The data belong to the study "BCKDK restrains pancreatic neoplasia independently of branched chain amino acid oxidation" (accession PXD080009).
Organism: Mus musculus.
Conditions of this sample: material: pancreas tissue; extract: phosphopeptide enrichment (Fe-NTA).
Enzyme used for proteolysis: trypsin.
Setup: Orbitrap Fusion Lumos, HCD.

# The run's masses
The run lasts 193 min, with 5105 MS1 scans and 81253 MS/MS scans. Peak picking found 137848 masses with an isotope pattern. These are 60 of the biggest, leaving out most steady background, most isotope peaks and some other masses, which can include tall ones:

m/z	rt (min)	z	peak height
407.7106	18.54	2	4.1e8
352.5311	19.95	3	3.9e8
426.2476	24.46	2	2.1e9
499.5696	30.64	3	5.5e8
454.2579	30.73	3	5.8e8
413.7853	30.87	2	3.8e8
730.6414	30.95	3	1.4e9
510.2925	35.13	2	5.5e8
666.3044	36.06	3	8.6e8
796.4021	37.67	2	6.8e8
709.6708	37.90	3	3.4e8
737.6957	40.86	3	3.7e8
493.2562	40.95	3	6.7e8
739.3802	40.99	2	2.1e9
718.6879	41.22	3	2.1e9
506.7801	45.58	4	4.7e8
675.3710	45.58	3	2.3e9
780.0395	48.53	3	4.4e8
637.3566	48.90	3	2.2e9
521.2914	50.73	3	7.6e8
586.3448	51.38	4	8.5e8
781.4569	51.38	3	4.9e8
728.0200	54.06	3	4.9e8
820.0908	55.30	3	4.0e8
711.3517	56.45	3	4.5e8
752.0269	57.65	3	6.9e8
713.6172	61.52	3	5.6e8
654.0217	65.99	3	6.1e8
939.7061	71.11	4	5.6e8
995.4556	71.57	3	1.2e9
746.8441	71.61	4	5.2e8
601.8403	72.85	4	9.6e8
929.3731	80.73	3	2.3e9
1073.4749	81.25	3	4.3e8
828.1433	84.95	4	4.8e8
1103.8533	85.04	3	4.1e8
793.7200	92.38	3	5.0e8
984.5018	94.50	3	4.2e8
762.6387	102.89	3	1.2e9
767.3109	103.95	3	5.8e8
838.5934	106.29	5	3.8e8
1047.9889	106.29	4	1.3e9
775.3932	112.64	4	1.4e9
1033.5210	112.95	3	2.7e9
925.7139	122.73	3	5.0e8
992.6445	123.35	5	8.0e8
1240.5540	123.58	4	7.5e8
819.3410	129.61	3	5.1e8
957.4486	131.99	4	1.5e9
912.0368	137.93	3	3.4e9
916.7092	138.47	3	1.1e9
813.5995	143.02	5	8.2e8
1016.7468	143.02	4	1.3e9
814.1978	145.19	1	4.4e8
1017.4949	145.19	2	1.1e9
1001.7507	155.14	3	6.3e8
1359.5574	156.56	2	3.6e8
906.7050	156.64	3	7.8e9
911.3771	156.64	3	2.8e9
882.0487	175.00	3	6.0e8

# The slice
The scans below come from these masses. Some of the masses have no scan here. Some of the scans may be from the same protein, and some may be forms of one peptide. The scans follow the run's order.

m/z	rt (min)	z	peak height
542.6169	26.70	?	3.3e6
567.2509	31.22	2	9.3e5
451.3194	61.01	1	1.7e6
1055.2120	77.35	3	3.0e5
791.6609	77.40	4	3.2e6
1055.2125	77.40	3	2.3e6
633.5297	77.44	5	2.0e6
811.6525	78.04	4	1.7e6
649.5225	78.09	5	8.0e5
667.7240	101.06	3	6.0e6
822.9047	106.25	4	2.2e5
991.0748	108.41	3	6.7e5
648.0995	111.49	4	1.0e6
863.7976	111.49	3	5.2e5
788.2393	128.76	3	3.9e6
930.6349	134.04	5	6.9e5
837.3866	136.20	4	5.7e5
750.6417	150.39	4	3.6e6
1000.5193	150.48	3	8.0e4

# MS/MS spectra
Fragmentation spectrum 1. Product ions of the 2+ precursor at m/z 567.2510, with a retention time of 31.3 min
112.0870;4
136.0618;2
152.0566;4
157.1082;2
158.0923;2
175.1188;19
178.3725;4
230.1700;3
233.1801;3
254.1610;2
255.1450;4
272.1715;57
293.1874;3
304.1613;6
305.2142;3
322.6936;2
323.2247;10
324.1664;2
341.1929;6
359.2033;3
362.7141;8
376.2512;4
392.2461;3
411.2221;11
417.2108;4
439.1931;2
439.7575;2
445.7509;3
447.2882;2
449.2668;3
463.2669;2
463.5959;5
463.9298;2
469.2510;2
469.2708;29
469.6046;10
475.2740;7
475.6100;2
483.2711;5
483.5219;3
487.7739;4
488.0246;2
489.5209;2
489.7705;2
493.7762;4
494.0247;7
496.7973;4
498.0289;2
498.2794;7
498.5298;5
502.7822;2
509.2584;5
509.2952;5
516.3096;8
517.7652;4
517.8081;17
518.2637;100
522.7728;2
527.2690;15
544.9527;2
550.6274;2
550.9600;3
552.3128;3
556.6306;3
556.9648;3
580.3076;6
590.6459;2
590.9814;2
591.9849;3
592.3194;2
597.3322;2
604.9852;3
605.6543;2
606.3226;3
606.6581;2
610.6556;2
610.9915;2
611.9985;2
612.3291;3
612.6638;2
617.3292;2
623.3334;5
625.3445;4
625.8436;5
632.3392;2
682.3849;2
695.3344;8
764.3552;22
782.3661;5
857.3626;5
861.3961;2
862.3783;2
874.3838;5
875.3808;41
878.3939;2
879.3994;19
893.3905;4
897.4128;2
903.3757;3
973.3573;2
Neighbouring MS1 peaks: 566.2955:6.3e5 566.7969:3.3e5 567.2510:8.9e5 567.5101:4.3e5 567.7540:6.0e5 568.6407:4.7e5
Rank 1: (+304.21)-SGMDS(+79.97)PR
Estimated confidence: 99%
From: WAS/WASL-interacting protein family member 1 (Wipf1, Q8K1I7)
Annotated peaks: 112.09 [imm(R-17)]; 157.11 [y1-18]; 158.09 [y1-17]; 175.12 [y1]; 254.16 [y2-18]; 255.15 [y2-17]; 272.17 [y2]; 305.21 [whole tag]; 341.19 [y3-98]; 392.25 [b1]; 449.27 [b2]; 518.26 [prec-98^2+]; 552.31 [a3]; 580.31 [b3]; 695.33 [b4]; 764.36 [b5-98]

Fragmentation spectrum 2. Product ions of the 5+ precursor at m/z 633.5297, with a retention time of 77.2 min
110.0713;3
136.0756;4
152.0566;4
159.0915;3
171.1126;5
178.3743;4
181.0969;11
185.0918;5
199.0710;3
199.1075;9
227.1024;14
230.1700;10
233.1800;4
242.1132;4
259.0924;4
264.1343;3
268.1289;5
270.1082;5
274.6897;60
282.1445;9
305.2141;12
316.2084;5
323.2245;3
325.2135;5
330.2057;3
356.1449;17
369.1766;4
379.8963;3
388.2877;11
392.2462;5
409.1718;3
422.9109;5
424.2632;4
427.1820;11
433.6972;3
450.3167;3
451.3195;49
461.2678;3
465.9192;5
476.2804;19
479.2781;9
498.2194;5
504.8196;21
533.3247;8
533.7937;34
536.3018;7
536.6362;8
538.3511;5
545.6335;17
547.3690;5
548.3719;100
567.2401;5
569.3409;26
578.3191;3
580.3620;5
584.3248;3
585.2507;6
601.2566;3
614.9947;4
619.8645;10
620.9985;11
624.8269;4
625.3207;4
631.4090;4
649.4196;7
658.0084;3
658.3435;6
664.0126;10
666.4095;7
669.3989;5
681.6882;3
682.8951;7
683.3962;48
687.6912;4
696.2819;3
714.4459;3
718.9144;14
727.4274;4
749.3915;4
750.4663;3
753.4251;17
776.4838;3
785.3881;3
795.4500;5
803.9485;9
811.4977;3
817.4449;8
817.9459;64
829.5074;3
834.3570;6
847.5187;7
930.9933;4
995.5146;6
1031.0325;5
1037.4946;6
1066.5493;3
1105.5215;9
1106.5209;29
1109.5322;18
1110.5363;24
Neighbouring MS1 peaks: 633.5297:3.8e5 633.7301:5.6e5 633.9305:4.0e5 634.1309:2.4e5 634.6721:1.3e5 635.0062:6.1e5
Rank 1: (+304.21)-SSPK(+304.21)EEVAS(+79.97)EPEEAASPTTPK(+304.21)
Estimated confidence: 99%
From: Nucleolar protein 56 (Nop56, Q9D6Z1)
Annotated peaks: 171.11 [int VA]; 181.10 [int PT-18]; 185.09 [int SP]; 199.11 [int PT]; 227.10 [int EP]; 259.09 [int EE]; 274.69 [y2^2+]; 305.21 [whole tag]; 316.21 [y3-18^2+]; 325.21 [y3^2+]; 356.14 [int EPE]; 392.25 [b1]; 424.26 [y5^2+]; 427.18 [int PEEA]; 451.32 [y1]; 461.27 [b2-18]; 479.28 [b2]; 498.22 [int PEEAA]; 504.82 [b4^2+]; 548.37 [y2]; 569.34 [b5^2+]; 585.25 [int PEEAAS]; 631.41 [y3-18]; 649.42 [y3]; 683.40 [b7^2+]; 718.91 [b8^2+]; 750.47 [y4]; 753.43 [b9-98^2+]; 817.95 [b10-98^2+]; 829.51 [y5-18]; 847.52 [y5]; 930.99 [b12-98^2+]; 995.51 [b13-98^2+]; 1031.03 [b14-98^2+]; 1066.55 [b15-98^2+]

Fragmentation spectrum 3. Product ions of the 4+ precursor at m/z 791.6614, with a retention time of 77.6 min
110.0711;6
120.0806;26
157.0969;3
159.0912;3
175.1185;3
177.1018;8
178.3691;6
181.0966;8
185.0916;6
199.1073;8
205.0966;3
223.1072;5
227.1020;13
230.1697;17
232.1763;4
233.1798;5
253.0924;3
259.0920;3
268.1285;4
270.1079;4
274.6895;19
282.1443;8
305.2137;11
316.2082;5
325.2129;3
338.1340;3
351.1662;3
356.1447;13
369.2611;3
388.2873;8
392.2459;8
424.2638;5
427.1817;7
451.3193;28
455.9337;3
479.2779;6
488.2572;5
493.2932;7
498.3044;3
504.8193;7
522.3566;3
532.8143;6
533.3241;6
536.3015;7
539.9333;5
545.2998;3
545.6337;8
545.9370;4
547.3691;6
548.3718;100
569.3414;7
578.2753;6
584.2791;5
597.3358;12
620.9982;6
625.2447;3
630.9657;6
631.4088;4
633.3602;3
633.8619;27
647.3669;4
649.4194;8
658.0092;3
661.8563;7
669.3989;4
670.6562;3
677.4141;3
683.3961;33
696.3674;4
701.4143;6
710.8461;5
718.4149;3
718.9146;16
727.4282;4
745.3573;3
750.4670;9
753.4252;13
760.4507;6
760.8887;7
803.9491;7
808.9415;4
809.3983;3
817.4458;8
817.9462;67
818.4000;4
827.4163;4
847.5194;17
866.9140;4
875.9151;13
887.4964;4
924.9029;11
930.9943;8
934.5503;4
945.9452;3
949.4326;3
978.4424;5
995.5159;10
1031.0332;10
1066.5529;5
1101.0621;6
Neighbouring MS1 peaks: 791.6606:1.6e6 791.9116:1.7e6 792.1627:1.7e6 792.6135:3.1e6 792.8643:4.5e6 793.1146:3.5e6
The same neutral mass as scan 2, at another charge and at about the same time. Recurring here: scan 2's y1, y2, y2^2+, y3, y3^2+, y4, y5 and y5^2+.
Rank 1: (+304.21)-SSPK(+304.21)EEVAS(+79.97)EPEEAASPTTPK(+304.21)
Estimated confidence: 99%
From: Nucleolar protein 56 (Nop56, Q9D6Z1)
Annotated peaks: 157.10 [int SP-28]; 181.10 [int PT-18]; 185.09 [int SP]; 199.11 [int PT]; 227.10 [int EP]; 259.09 [int EE]; 274.69 [y2^2+]; 305.21 [whole tag]; 316.21 [y3-18^2+]; 325.21 [y3^2+]; 338.13 [int EPE-18]; 356.14 [int EPE]; 392.25 [b1]; 424.26 [y5^2+]; 427.18 [int PEEA]; 451.32 [y1]; 479.28 [b2]; 504.82 [b4^2+]; 548.37 [y2]; 569.34 [b5^2+]; 631.41 [y3-18]; 633.86 [b6^2+]; 649.42 [y3]; 683.40 [b7^2+]; 718.91 [b8^2+]; 750.47 [y4]; 753.43 [b9-98^2+]; 817.95 [b10-98^2+]; 847.52 [y5]; 930.99 [b12-98^2+]; 934.55 [y6]; 995.52 [b13-98^2+]; 1031.03 [b14-98^2+]; 1066.55 [b15-98^2+]

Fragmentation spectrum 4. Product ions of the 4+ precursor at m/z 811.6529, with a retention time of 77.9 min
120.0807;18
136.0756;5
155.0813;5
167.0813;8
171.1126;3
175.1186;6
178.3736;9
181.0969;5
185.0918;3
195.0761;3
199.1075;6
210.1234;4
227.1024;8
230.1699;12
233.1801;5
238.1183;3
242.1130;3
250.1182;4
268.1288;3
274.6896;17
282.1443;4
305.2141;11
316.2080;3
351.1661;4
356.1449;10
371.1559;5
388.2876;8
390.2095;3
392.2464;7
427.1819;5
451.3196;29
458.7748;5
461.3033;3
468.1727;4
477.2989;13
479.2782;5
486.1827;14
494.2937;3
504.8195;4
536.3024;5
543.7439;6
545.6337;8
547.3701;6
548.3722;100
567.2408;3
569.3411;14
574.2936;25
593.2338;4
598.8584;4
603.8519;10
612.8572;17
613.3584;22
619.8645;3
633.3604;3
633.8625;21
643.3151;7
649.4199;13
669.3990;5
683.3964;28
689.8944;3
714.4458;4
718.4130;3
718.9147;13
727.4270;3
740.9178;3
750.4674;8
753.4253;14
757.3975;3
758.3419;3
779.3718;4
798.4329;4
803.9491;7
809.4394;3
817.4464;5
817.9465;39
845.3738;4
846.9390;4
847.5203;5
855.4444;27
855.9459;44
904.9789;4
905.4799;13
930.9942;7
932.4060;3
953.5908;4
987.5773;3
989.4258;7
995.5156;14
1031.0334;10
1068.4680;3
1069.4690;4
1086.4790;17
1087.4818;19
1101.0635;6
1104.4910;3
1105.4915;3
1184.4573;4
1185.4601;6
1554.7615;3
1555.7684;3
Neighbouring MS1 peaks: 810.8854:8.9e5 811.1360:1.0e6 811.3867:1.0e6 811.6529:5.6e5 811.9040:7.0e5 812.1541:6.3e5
Compared with scan 3, this peptide measures about 79.97 Da heavier. Shared peaks include scan 3's b7^2+, b8^2+, y1, y2, y2^2+, y3, y4 and y5.
Rank 1: (+304.21)-SSPK(+304.21)EEVAS(+79.97)EPEEAAS(+79.97)PTTPK(+304.21)
Estimated confidence: 99%
From: Nucleolar protein 56 (Nop56, Q9D6Z1)
Annotated peaks: 167.08 [int SP-18]; 171.11 [int VA]; 181.10 [int PT-18]; 185.09 [int SP]; 199.11 [int PT]; 227.10 [int EP]; 274.69 [y2^2+]; 305.21 [whole tag]; 316.21 [y3-18^2+]; 356.14 [int EPE]; 392.25 [b1]; 427.18 [int PEEA]; 451.32 [y1]; 458.77 [y6-98^2+]; 479.28 [b2]; 494.29 [y7-98^2+]; 504.82 [b4^2+]; 548.37 [y2]; 569.34 [b5^2+]; 633.86 [b6^2+]; 643.32 [y9^2+]; 649.42 [y3]; 683.40 [b7^2+]; 718.91 [b8^2+]; 750.47 [y4]; 753.43 [b9-98^2+]; 817.95 [b10-98^2+]; 847.52 [y5]; 930.99 [b12-98^2+]; 987.58 [y7-98]; 995.52 [b13-98^2+]; 1031.03 [b14-98^2+]

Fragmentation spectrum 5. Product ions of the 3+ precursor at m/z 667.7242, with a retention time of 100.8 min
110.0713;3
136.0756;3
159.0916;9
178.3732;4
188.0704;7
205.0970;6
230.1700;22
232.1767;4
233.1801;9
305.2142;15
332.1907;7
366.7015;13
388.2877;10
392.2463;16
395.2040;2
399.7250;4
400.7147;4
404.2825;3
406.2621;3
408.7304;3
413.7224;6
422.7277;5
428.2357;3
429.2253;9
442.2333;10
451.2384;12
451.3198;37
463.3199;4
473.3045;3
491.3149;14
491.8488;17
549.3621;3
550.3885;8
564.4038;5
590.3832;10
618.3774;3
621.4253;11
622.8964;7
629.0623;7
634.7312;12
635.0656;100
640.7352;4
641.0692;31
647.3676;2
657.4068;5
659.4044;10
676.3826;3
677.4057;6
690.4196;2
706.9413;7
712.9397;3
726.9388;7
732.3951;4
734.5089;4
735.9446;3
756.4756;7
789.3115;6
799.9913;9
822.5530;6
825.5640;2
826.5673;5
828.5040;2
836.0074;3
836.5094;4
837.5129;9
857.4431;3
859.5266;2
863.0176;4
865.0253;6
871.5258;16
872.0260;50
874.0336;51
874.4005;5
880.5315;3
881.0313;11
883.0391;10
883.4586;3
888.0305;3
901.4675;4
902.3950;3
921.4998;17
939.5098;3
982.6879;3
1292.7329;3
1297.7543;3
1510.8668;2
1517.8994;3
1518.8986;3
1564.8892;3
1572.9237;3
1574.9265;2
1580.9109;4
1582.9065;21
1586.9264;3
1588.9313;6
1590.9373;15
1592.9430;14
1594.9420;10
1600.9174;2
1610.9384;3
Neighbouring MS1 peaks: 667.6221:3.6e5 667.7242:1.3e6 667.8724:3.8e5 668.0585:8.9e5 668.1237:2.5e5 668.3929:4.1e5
Rank 1: (+304.21)-SVVS(+79.97)FDK(+304.21)VK(+304.21)
Estimated confidence: 99%
From: Scaffold attachment factor B1 (Safb, D3YXK2)
Annotated peaks: 305.21 [whole tag]; 392.25 [b1]; 451.32 [y1]; 463.32 [a2]; 473.30 [b2-18]; 491.31 [b2]; 491.85 [y3^2+]; 549.36 [y4^2+]; 550.39 [y2]; 590.38 [b3]; 622.90 [y5^2+]; 635.07 [prec-98^3+]; 657.41 [y6-98^2+]; 659.40 [b4-98]; 677.41 [b7-98^2+]; 706.94 [y7-98^2+]; 726.94 [b8-98^2+]; 756.48 [y8-98^2+]; 921.50 [b6-98]; 982.69 [y3]

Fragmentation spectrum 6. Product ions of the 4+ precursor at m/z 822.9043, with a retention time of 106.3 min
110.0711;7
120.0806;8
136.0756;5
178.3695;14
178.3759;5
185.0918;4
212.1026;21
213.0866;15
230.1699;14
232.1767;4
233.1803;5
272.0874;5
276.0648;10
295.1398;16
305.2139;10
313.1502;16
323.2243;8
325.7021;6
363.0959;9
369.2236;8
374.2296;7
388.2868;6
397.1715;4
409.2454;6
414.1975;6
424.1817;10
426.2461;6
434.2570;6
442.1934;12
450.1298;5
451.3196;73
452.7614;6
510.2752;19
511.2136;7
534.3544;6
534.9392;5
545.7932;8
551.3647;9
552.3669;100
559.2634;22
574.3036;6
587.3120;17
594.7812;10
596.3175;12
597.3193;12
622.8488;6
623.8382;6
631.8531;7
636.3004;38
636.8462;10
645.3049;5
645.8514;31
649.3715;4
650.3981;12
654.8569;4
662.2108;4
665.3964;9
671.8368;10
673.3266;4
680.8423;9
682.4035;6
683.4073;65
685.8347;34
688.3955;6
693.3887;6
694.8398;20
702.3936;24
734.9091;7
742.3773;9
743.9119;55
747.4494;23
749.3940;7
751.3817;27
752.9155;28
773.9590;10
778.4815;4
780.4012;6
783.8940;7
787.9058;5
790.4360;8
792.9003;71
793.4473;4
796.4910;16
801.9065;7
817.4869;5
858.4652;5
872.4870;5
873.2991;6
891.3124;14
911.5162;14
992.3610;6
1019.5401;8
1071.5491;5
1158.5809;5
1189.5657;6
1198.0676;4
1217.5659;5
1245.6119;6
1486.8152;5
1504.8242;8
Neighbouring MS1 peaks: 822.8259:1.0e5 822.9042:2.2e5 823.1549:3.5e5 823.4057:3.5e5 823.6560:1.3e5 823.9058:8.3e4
Rank 1: (+304.21)-S(+79.97)SRLSSDATVLTPNTESSC(+57.02)DLMTK(+304.21)
Estimated confidence: 45%
Other candidates: (+304.21)-SSRLS(+79.97)SDATVLTPNTESSC(+57.02)DLMTK(+304.21) - 30%; (+304.21)-SS(+79.97)RLSSDATVLTPNTESSC(+57.02)DLMTK(+304.21) - 25%
From: AP1AR (Ap1ar, E9PYF7)
Annotated peaks (best match): 212.10 [int PN]; 276.06 [int C(+57.02)D]; 295.14 [int TPN-18]; 305.21 [whole tag]; 313.15 [int TPN]; 363.10 [int SC(+57.02)D]; 409.25 [b5-98^2+]; 414.20 [int TPNT]; 442.19 [int PNTE]; 450.13 [int SSC(+57.02)D]; 451.32 [y1]; 452.76 [b6-98^2+]; 510.28 [b7-98^2+]; 534.35 [y2-18]; 545.79 [b8-98^2+]; 552.37 [y2]; 559.26 [b7^2+]; 594.78 [b8^2+]; 596.32 [b9-98^2+]; 636.30 [b9-18^2+]; 645.30 [b9^2+]; 645.85 [b10-98^2+]; 665.40 [y3-18]; 683.41 [y3]; 685.83 [b10-18^2+]; 694.84 [b10^2+]; 702.39 [b11-98^2+]; 742.38 [b11-18^2+]; 751.38 [b11^2+]; 752.92 [b12-98^2+]; 778.48 [y4-18]; 792.90 [b12-18^2+]; 796.49 [y4]; 801.91 [b12^2+]; 817.49 [b5-98]; 858.47 [b14-98^2+]; 911.52 [y5]; 1019.54 [b7-98]; 1071.55 [y6]; 1158.58 [y7]; 1198.07 [b20-98^2+]; 1245.61 [y8]; 1504.82 [b12-98]

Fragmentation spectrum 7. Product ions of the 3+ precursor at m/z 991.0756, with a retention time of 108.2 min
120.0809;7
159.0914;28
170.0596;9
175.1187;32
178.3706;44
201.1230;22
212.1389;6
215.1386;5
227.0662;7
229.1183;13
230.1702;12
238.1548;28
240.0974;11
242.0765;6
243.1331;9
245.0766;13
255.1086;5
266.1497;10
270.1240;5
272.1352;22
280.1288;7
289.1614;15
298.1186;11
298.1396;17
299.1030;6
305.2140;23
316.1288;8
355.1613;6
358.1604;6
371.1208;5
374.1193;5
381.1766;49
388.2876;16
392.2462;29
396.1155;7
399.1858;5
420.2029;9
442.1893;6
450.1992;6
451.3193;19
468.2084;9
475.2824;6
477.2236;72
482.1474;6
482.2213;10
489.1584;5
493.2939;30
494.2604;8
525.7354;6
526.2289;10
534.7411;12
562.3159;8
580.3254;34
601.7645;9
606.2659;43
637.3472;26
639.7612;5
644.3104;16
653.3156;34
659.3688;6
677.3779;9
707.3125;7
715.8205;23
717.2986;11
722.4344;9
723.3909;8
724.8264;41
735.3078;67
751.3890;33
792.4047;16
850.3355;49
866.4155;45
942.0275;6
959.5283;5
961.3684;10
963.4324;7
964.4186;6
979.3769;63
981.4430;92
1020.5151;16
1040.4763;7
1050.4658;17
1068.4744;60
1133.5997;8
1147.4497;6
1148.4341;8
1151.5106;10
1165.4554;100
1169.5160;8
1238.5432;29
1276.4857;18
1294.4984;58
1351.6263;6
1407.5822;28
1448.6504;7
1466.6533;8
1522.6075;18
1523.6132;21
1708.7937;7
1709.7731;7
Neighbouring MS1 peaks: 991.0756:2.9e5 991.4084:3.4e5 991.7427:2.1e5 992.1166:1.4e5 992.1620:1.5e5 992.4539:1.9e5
Rank 1: (+304.21)-STSGNDDSTS(+79.97)LDLEWEDEEGMNR
Estimated confidence: 95%
From: AP1AR (Ap1ar, E9PYF7)
Annotated peaks: 159.09 [imm(W)]; 175.12 [y1]; 201.12 [int LD-28]; 215.14 [int LE-28]; 227.07 [int ED-18]; 229.12 [int LD]; 243.13 [int LE]; 245.08 [int ED]; 272.14 [y2-17]; 289.16 [y2]; 298.12 [int EW-18]; 305.21 [whole tag]; 316.13 [int EW]; 358.16 [int DLE]; 374.12 [int EDE]; 392.25 [b1]; 396.12 [int S(+79.97)LD]; 420.20 [y3]; 475.28 [b2-18]; 477.22 [y4]; 493.29 [b2]; 562.32 [b3-18]; 580.33 [b3]; 606.27 [y5]; 637.35 [b4]; 717.30 [y6-18]; 723.39 [a5]; 735.31 [y6]; 751.39 [b5]; 850.34 [y7]; 866.42 [b6]; 961.37 [y8-18]; 963.43 [b7-18]; 964.42 [b7-17]; 979.38 [y8]; 981.44 [b7]; 1040.48 [a8]; 1050.47 [b8-18]; 1068.47 [b8]; 1147.45 [y9-18]; 1148.43 [y9-17]; 1151.51 [b9-18]; 1165.46 [y9]; 1169.52 [b9]; 1238.54 [b10-98]; 1276.49 [y10-18]; 1294.50 [y10]; 1351.63 [b11-98]; 1407.58 [y11]; 1466.65 [b12-98]; 1522.61 [y12]; 1523.61 [y12 isotope]; 1708.79 [b14-98]

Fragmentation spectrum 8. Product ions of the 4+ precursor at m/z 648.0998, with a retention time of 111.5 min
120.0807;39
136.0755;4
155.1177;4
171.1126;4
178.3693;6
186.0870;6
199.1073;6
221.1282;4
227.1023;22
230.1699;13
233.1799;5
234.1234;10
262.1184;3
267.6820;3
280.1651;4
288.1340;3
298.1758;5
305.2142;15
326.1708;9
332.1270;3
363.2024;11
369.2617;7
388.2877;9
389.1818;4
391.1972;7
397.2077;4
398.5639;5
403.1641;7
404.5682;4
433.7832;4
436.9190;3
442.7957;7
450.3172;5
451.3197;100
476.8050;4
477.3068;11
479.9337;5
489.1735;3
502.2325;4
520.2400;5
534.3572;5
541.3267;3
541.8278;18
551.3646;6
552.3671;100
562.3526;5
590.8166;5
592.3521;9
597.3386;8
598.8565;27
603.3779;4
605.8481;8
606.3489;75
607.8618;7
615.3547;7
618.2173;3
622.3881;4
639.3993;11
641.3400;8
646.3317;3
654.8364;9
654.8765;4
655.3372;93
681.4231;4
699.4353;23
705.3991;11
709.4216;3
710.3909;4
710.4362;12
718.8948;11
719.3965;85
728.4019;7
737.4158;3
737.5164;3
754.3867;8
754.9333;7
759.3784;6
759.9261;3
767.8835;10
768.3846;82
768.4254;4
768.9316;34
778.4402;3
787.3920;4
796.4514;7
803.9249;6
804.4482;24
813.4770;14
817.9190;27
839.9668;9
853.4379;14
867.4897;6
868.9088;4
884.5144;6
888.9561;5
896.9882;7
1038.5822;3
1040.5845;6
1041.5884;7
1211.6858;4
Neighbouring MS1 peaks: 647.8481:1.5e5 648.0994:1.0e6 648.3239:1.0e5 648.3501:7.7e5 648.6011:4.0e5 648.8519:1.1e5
Rank 1: (+304.21)-K(+304.21)FS(+79.97)EEPEVAANFTK(+304.21)
Estimated confidence: 99%
From: Nucleolar protein 56 (Nop56, Q9D6Z1)
Annotated peaks: 120.08 [imm(F)]; 171.11 [int VA]; 186.09 [int AN]; 199.11 [int EP-28]; 227.10 [int EP]; 234.12 [int NF-28]; 262.12 [int NF]; 267.68 [y2-18^2+]; 305.21 [whole tag]; 326.17 [int PEV]; 369.26 [b1^2+]; 397.21 [int PEVA]; 442.80 [b2^2+]; 451.32 [y1]; 477.31 [b3-98^2+]; 534.36 [y2-18]; 541.83 [b4-98^2+]; 552.37 [y2]; 590.82 [b4^2+]; 606.35 [b5-98^2+]; 646.33 [b5-18^2+]; 654.88 [b6-98^2+]; 655.34 [b5^2+]; 681.42 [y3-18]; 699.44 [y3]; 719.40 [b7-98^2+]; 737.52 [b1]; 759.38 [b7-18^2+]; 768.38 [b7^2+]; 768.93 [b8-98^2+]; 796.45 [y4-17]; 804.45 [b9-98^2+]; 813.48 [y4]; 817.92 [b8^2+]; 839.97 [b10-98^2+]; 853.44 [b9^2+]; 867.49 [y5-17]; 884.51 [y5]; 888.96 [b10^2+]; 896.99 [b11-98^2+]; 1211.69 [b5-98]

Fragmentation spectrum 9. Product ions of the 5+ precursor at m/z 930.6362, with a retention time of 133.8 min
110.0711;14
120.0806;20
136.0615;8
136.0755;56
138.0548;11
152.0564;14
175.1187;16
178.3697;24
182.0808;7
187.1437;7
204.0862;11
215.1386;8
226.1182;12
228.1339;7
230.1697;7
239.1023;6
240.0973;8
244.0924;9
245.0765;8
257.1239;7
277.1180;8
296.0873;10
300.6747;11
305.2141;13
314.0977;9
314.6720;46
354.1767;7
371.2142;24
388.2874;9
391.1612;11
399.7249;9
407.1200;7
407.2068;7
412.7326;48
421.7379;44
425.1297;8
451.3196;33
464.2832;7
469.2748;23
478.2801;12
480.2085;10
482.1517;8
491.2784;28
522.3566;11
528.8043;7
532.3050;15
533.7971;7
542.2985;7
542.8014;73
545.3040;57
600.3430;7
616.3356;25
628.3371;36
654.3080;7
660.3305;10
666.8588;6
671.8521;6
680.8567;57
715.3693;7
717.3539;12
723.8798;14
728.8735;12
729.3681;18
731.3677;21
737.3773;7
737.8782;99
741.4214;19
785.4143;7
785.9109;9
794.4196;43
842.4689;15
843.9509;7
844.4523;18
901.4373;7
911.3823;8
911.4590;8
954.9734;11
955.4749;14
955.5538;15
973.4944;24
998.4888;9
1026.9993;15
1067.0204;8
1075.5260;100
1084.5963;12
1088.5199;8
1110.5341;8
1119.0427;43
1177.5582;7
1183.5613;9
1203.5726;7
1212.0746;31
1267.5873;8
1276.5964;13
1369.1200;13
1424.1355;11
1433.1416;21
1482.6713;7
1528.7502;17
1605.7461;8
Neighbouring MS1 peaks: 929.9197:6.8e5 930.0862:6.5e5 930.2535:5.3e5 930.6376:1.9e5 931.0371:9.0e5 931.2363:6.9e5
Rank 1: (+304.21)-GEHLTIEFENLVES(+79.97)DEGESPGSSHRPLTEDEIADLQER
Estimated confidence: 98%
From: AP1AR (Ap1ar, E9PYF7)
Annotated peaks: 110.07 [imm(H)]; 120.08 [imm(F)]; 175.12 [y1]; 187.14 [int LT-28]; 215.14 [int LT]; 228.13 [int NL]; 244.09 [int EN]; 245.08 [int DE]; 277.12 [int EF]; 305.21 [whole tag]; 314.67 [b3^2+]; 371.21 [b4^2+]; 391.16 [int FEN]; 412.73 [b5-18^2+]; 421.74 [b5^2+]; 469.27 [b6-18^2+]; 478.28 [b6^2+]; 491.28 [b2]; 533.80 [b7-18^2+]; 542.80 [b7^2+]; 545.30 [y4]; 600.34 [a3]; 616.34 [b8^2+]; 628.34 [b3]; 660.33 [y5]; 671.85 [b9-18^2+]; 680.86 [b9^2+]; 717.35 [y19^3+]; 728.87 [b10-18^2+]; 729.37 [b10-17^2+]; 731.37 [y6]; 737.88 [b10^2+]; 741.42 [b4]; 785.41 [b11-18^2+]; 785.91 [b11-17^2+]; 794.42 [b11^2+]; 842.47 [b5]; 843.95 [b12^2+]; 844.45 [y7]; 911.46 [y15^2+]; 954.97 [y16^2+]; 955.47 [y8-18]; 955.55 [b6]; 973.49 [y8]; 998.49 [y17^2+]; 1027.00 [y18^2+]; 1067.02 [y19-17^2+]; 1075.53 [y19^2+]; 1084.60 [b7]; 1088.52 [y9]; 1110.53 [y20-17^2+]; 1119.04 [y20^2+]; 1183.56 [y21^2+]; 1212.07 [y22^2+]; 1267.59 [y23-18^2+]; 1276.60 [y23^2+]; 1433.14 [y26-98^2+]; 1482.67 [y27-98^2+]; 1528.75 [y13]

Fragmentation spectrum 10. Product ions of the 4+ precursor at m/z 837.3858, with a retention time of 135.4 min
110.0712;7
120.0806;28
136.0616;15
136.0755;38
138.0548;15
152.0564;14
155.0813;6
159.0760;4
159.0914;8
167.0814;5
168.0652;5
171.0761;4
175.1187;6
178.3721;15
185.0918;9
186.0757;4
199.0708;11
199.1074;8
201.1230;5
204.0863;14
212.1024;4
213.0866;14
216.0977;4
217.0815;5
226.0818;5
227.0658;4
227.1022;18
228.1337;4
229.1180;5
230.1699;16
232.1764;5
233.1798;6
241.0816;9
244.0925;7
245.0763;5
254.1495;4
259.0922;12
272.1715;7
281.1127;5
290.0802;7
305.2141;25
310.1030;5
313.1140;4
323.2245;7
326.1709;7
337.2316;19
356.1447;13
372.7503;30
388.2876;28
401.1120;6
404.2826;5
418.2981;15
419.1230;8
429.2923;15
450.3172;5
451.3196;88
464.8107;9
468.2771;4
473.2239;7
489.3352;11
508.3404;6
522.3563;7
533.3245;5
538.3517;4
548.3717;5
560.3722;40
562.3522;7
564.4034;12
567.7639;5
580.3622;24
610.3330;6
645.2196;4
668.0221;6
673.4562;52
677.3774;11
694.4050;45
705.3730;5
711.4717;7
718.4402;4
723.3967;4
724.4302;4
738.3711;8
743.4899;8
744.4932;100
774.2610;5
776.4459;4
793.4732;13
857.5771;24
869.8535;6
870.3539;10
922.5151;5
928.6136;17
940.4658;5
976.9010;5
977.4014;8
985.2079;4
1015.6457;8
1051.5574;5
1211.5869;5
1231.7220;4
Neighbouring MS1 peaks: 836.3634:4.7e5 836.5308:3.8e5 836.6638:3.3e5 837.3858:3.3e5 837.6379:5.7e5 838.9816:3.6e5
Rank 1: (+304.21)-LAALALASSENSS(+79.97)T(+79.97)PEEC(+57.02)EEVNEK(+304.21)
Estimated confidence: 35%
Other candidates: (+304.21)-LAALALASSENS(+79.97)ST(+79.97)PEEC(+57.02)EEVNEK(+304.21) - 30%; (+304.21)-LAALALASSENS(+79.97)S(+79.97)TPEEC(+57.02)EEVNEK(+304.21) - 15%; (+304.21)-LAALALASS(+79.97)ENSST(+79.97)PEEC(+57.02)EEVNEK(+304.21) - 5%
From: Nucleolar protein 56 (Nop56, Q9D6Z1)
Annotated peaks (best match): 159.08 [int AS]; 199.07 [int SE-18]; 199.11 [int PE-28]; 201.12 [int EV-28]; 216.10 [int EN-28]; 217.08 [int SE]; 226.08 [int EN-18]; 227.10 [int PE]; 229.12 [int EV]; 241.08 [int EE-18]; 244.09 [int EN]; 259.09 [int EE]; 290.08 [int EC(+57.02)]; 305.21 [whole tag]; 356.14 [int PEE]; 401.11 [int EEC(+57.02)-18]; 418.30 [b1]; 419.12 [int EEC(+57.02)]; 451.32 [y1]; 489.34 [b2]; 560.37 [b3]; 562.35 [y2-18]; 580.36 [y2]; 645.22 [int PEEC(+57.02)E]; 673.46 [b4]; 677.38 [y3-17]; 694.41 [y3]; 744.49 [b5]; 774.26 [int PEEC(+57.02)EE]; 776.45 [y4-17]; 793.47 [y4]; 857.58 [b6]; 922.52 [y5]; 928.61 [b7]; 1015.65 [b8]; 1051.56 [y6]; 1211.59 [y7]; 1231.72 [b10]

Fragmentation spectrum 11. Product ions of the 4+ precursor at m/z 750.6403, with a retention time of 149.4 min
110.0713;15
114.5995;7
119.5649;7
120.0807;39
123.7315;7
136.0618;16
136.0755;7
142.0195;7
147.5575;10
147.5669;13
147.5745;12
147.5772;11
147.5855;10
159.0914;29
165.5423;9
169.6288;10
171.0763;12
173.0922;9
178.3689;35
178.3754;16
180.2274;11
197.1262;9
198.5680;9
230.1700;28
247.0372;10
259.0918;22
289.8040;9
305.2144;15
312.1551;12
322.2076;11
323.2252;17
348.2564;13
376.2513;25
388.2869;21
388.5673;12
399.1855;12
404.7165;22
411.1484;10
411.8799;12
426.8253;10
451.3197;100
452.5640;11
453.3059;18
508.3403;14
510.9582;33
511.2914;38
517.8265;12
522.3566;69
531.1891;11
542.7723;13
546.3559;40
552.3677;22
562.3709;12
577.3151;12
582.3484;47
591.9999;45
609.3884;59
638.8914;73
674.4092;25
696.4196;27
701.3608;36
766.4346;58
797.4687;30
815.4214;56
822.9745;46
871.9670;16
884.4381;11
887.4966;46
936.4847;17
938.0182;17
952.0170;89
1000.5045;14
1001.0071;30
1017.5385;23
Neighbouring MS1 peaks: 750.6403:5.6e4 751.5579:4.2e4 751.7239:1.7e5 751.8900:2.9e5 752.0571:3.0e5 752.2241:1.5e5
Rank 1: (+304.21)-APK(+304.21)EELAS(+79.97)DLEEMATSSAK(+304.21)
Estimated confidence: 99%
From: Nucleolar protein 56 (Nop56, Q9D6Z1)
Annotated peaks: 173.09 [int AT]; 259.09 [int EE]; 305.21 [whole tag]; 348.26 [a1]; 376.25 [b1]; 451.32 [y1]; 453.31 [b3^2+]; 517.83 [b4^2+]; 522.36 [y2]; 582.35 [b5^2+]; 609.39 [y3]; 638.89 [b6^2+]; 674.41 [b7^2+]; 696.42 [y4]; 766.43 [b9-98^2+]; 797.47 [y5]; 815.42 [b9^2+]; 822.97 [b10-98^2+]; 871.97 [b10^2+]; 887.50 [b11-98^2+]; 936.48 [b11^2+]; 952.02 [b12-98^2+]; 1001.01 [b12^2+]; 1017.54 [b13-98^2+]

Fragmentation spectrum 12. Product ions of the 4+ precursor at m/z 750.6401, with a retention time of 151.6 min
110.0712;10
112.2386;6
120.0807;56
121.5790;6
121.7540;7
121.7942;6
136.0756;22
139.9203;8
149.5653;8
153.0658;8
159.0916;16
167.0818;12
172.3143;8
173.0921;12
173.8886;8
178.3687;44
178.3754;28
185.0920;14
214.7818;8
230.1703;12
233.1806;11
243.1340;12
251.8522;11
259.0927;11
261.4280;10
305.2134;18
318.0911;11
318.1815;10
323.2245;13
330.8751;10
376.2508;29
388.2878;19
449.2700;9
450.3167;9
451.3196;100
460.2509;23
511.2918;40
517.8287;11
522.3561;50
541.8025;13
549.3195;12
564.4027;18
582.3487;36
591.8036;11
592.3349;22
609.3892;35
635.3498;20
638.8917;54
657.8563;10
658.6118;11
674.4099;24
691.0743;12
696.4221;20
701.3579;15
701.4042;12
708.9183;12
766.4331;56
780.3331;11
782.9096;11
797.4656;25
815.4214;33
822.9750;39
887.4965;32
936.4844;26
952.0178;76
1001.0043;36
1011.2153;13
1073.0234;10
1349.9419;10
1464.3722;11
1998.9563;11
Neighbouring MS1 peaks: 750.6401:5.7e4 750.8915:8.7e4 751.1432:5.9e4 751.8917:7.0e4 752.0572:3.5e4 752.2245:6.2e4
The same precursor as scan 11, but 2 min later. Shared peaks include scan 11's b9^2+, b11^2+, b12^2+, y1, y2, y3, y4 and y5.
Rank 1: (+304.21)-APK(+304.21)EELAS(+79.97)DLEEMATSSAK(+304.21)
Estimated confidence: 99%
From: Nucleolar protein 56 (Nop56, Q9D6Z1)
Annotated peaks: 173.09 [int AT]; 243.13 [int EL]; 259.09 [int EE]; 305.21 [whole tag]; 376.25 [b1]; 451.32 [y1]; 517.83 [b4^2+]; 522.36 [y2]; 582.35 [b5^2+]; 609.39 [y3]; 638.89 [b6^2+]; 674.41 [b7^2+]; 696.42 [y4]; 708.92 [b8-98^2+]; 766.43 [b9-98^2+]; 797.47 [y5]; 815.42 [b9^2+]; 822.98 [b10-98^2+]; 887.50 [b11-98^2+]; 936.48 [b11^2+]; 952.02 [b12-98^2+]; 1001.00 [b12^2+]

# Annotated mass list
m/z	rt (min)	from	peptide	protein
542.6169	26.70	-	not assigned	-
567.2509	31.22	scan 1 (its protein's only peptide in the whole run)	(+304.21)-SGMDS(+79.97)PR	Wipf1 (rests on one peptide)
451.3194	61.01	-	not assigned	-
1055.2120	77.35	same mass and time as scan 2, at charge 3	(+304.21)-SSPK(+304.21)EEVAS(+79.97)EPEEAASPTTPK(+304.21)	Nop56
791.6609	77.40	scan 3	(+304.21)-SSPK(+304.21)EEVAS(+79.97)EPEEAASPTTPK(+304.21)	Nop56
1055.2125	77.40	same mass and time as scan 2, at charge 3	(+304.21)-SSPK(+304.21)EEVAS(+79.97)EPEEAASPTTPK(+304.21)	Nop56
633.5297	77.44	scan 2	(+304.21)-SSPK(+304.21)EEVAS(+79.97)EPEEAASPTTPK(+304.21)	Nop56
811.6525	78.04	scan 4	(+304.21)-SSPK(+304.21)EEVAS(+79.97)EPEEAAS(+79.97)PTTPK(+304.21)	Nop56
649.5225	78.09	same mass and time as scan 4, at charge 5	(+304.21)-SSPK(+304.21)EEVAS(+79.97)EPEEAAS(+79.97)PTTPK(+304.21)	Nop56
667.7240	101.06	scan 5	(+304.21)-SVVS(+79.97)FDK(+304.21)VK(+304.21)	Safb
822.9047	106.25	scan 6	(+304.21)-S(+79.97)SRLSSDATVLTPNTESSC(+57.02)DLMTK(+304.21) (site uncertain)	Ap1ar
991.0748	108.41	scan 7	(+304.21)-STSGNDDSTS(+79.97)LDLEWEDEEGMNR	Ap1ar
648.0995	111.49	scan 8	(+304.21)-K(+304.21)FS(+79.97)EEPEVAANFTK(+304.21)	Nop56
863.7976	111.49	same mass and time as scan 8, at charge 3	(+304.21)-K(+304.21)FS(+79.97)EEPEVAANFTK(+304.21)	Nop56
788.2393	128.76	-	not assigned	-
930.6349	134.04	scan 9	(+304.21)-GEHLTIEFENLVES(+79.97)DEGESPGSSHRPLTEDEIADLQER	Ap1ar
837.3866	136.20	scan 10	(+304.21)-LAALALASSENSS(+79.97)T(+79.97)PEEC(+57.02)EEVNEK(+304.21) (site uncertain)	Nop56
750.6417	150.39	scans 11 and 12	(+304.21)-APK(+304.21)EELAS(+79.97)DLEEMATSSAK(+304.21)	Nop56
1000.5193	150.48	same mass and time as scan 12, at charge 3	(+304.21)-APK(+304.21)EELAS(+79.97)DLEEMATSSAK(+304.21)	Nop56

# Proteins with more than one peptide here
- Scans 2, 3, 4, 8, 10, 11 and 12: 4 peptides of Nucleolar protein 56 (Nop56, Q9D6Z1). These scans cover residues 454-477, 506-524, 528-548 and 552-565 of its 580 residues.
- Scans 6, 7 and 9: 3 peptides of AP1AR (Ap1ar, E9PYF7). These scans cover residues 36-73, 167-190 and 193-215 of its 298 residues.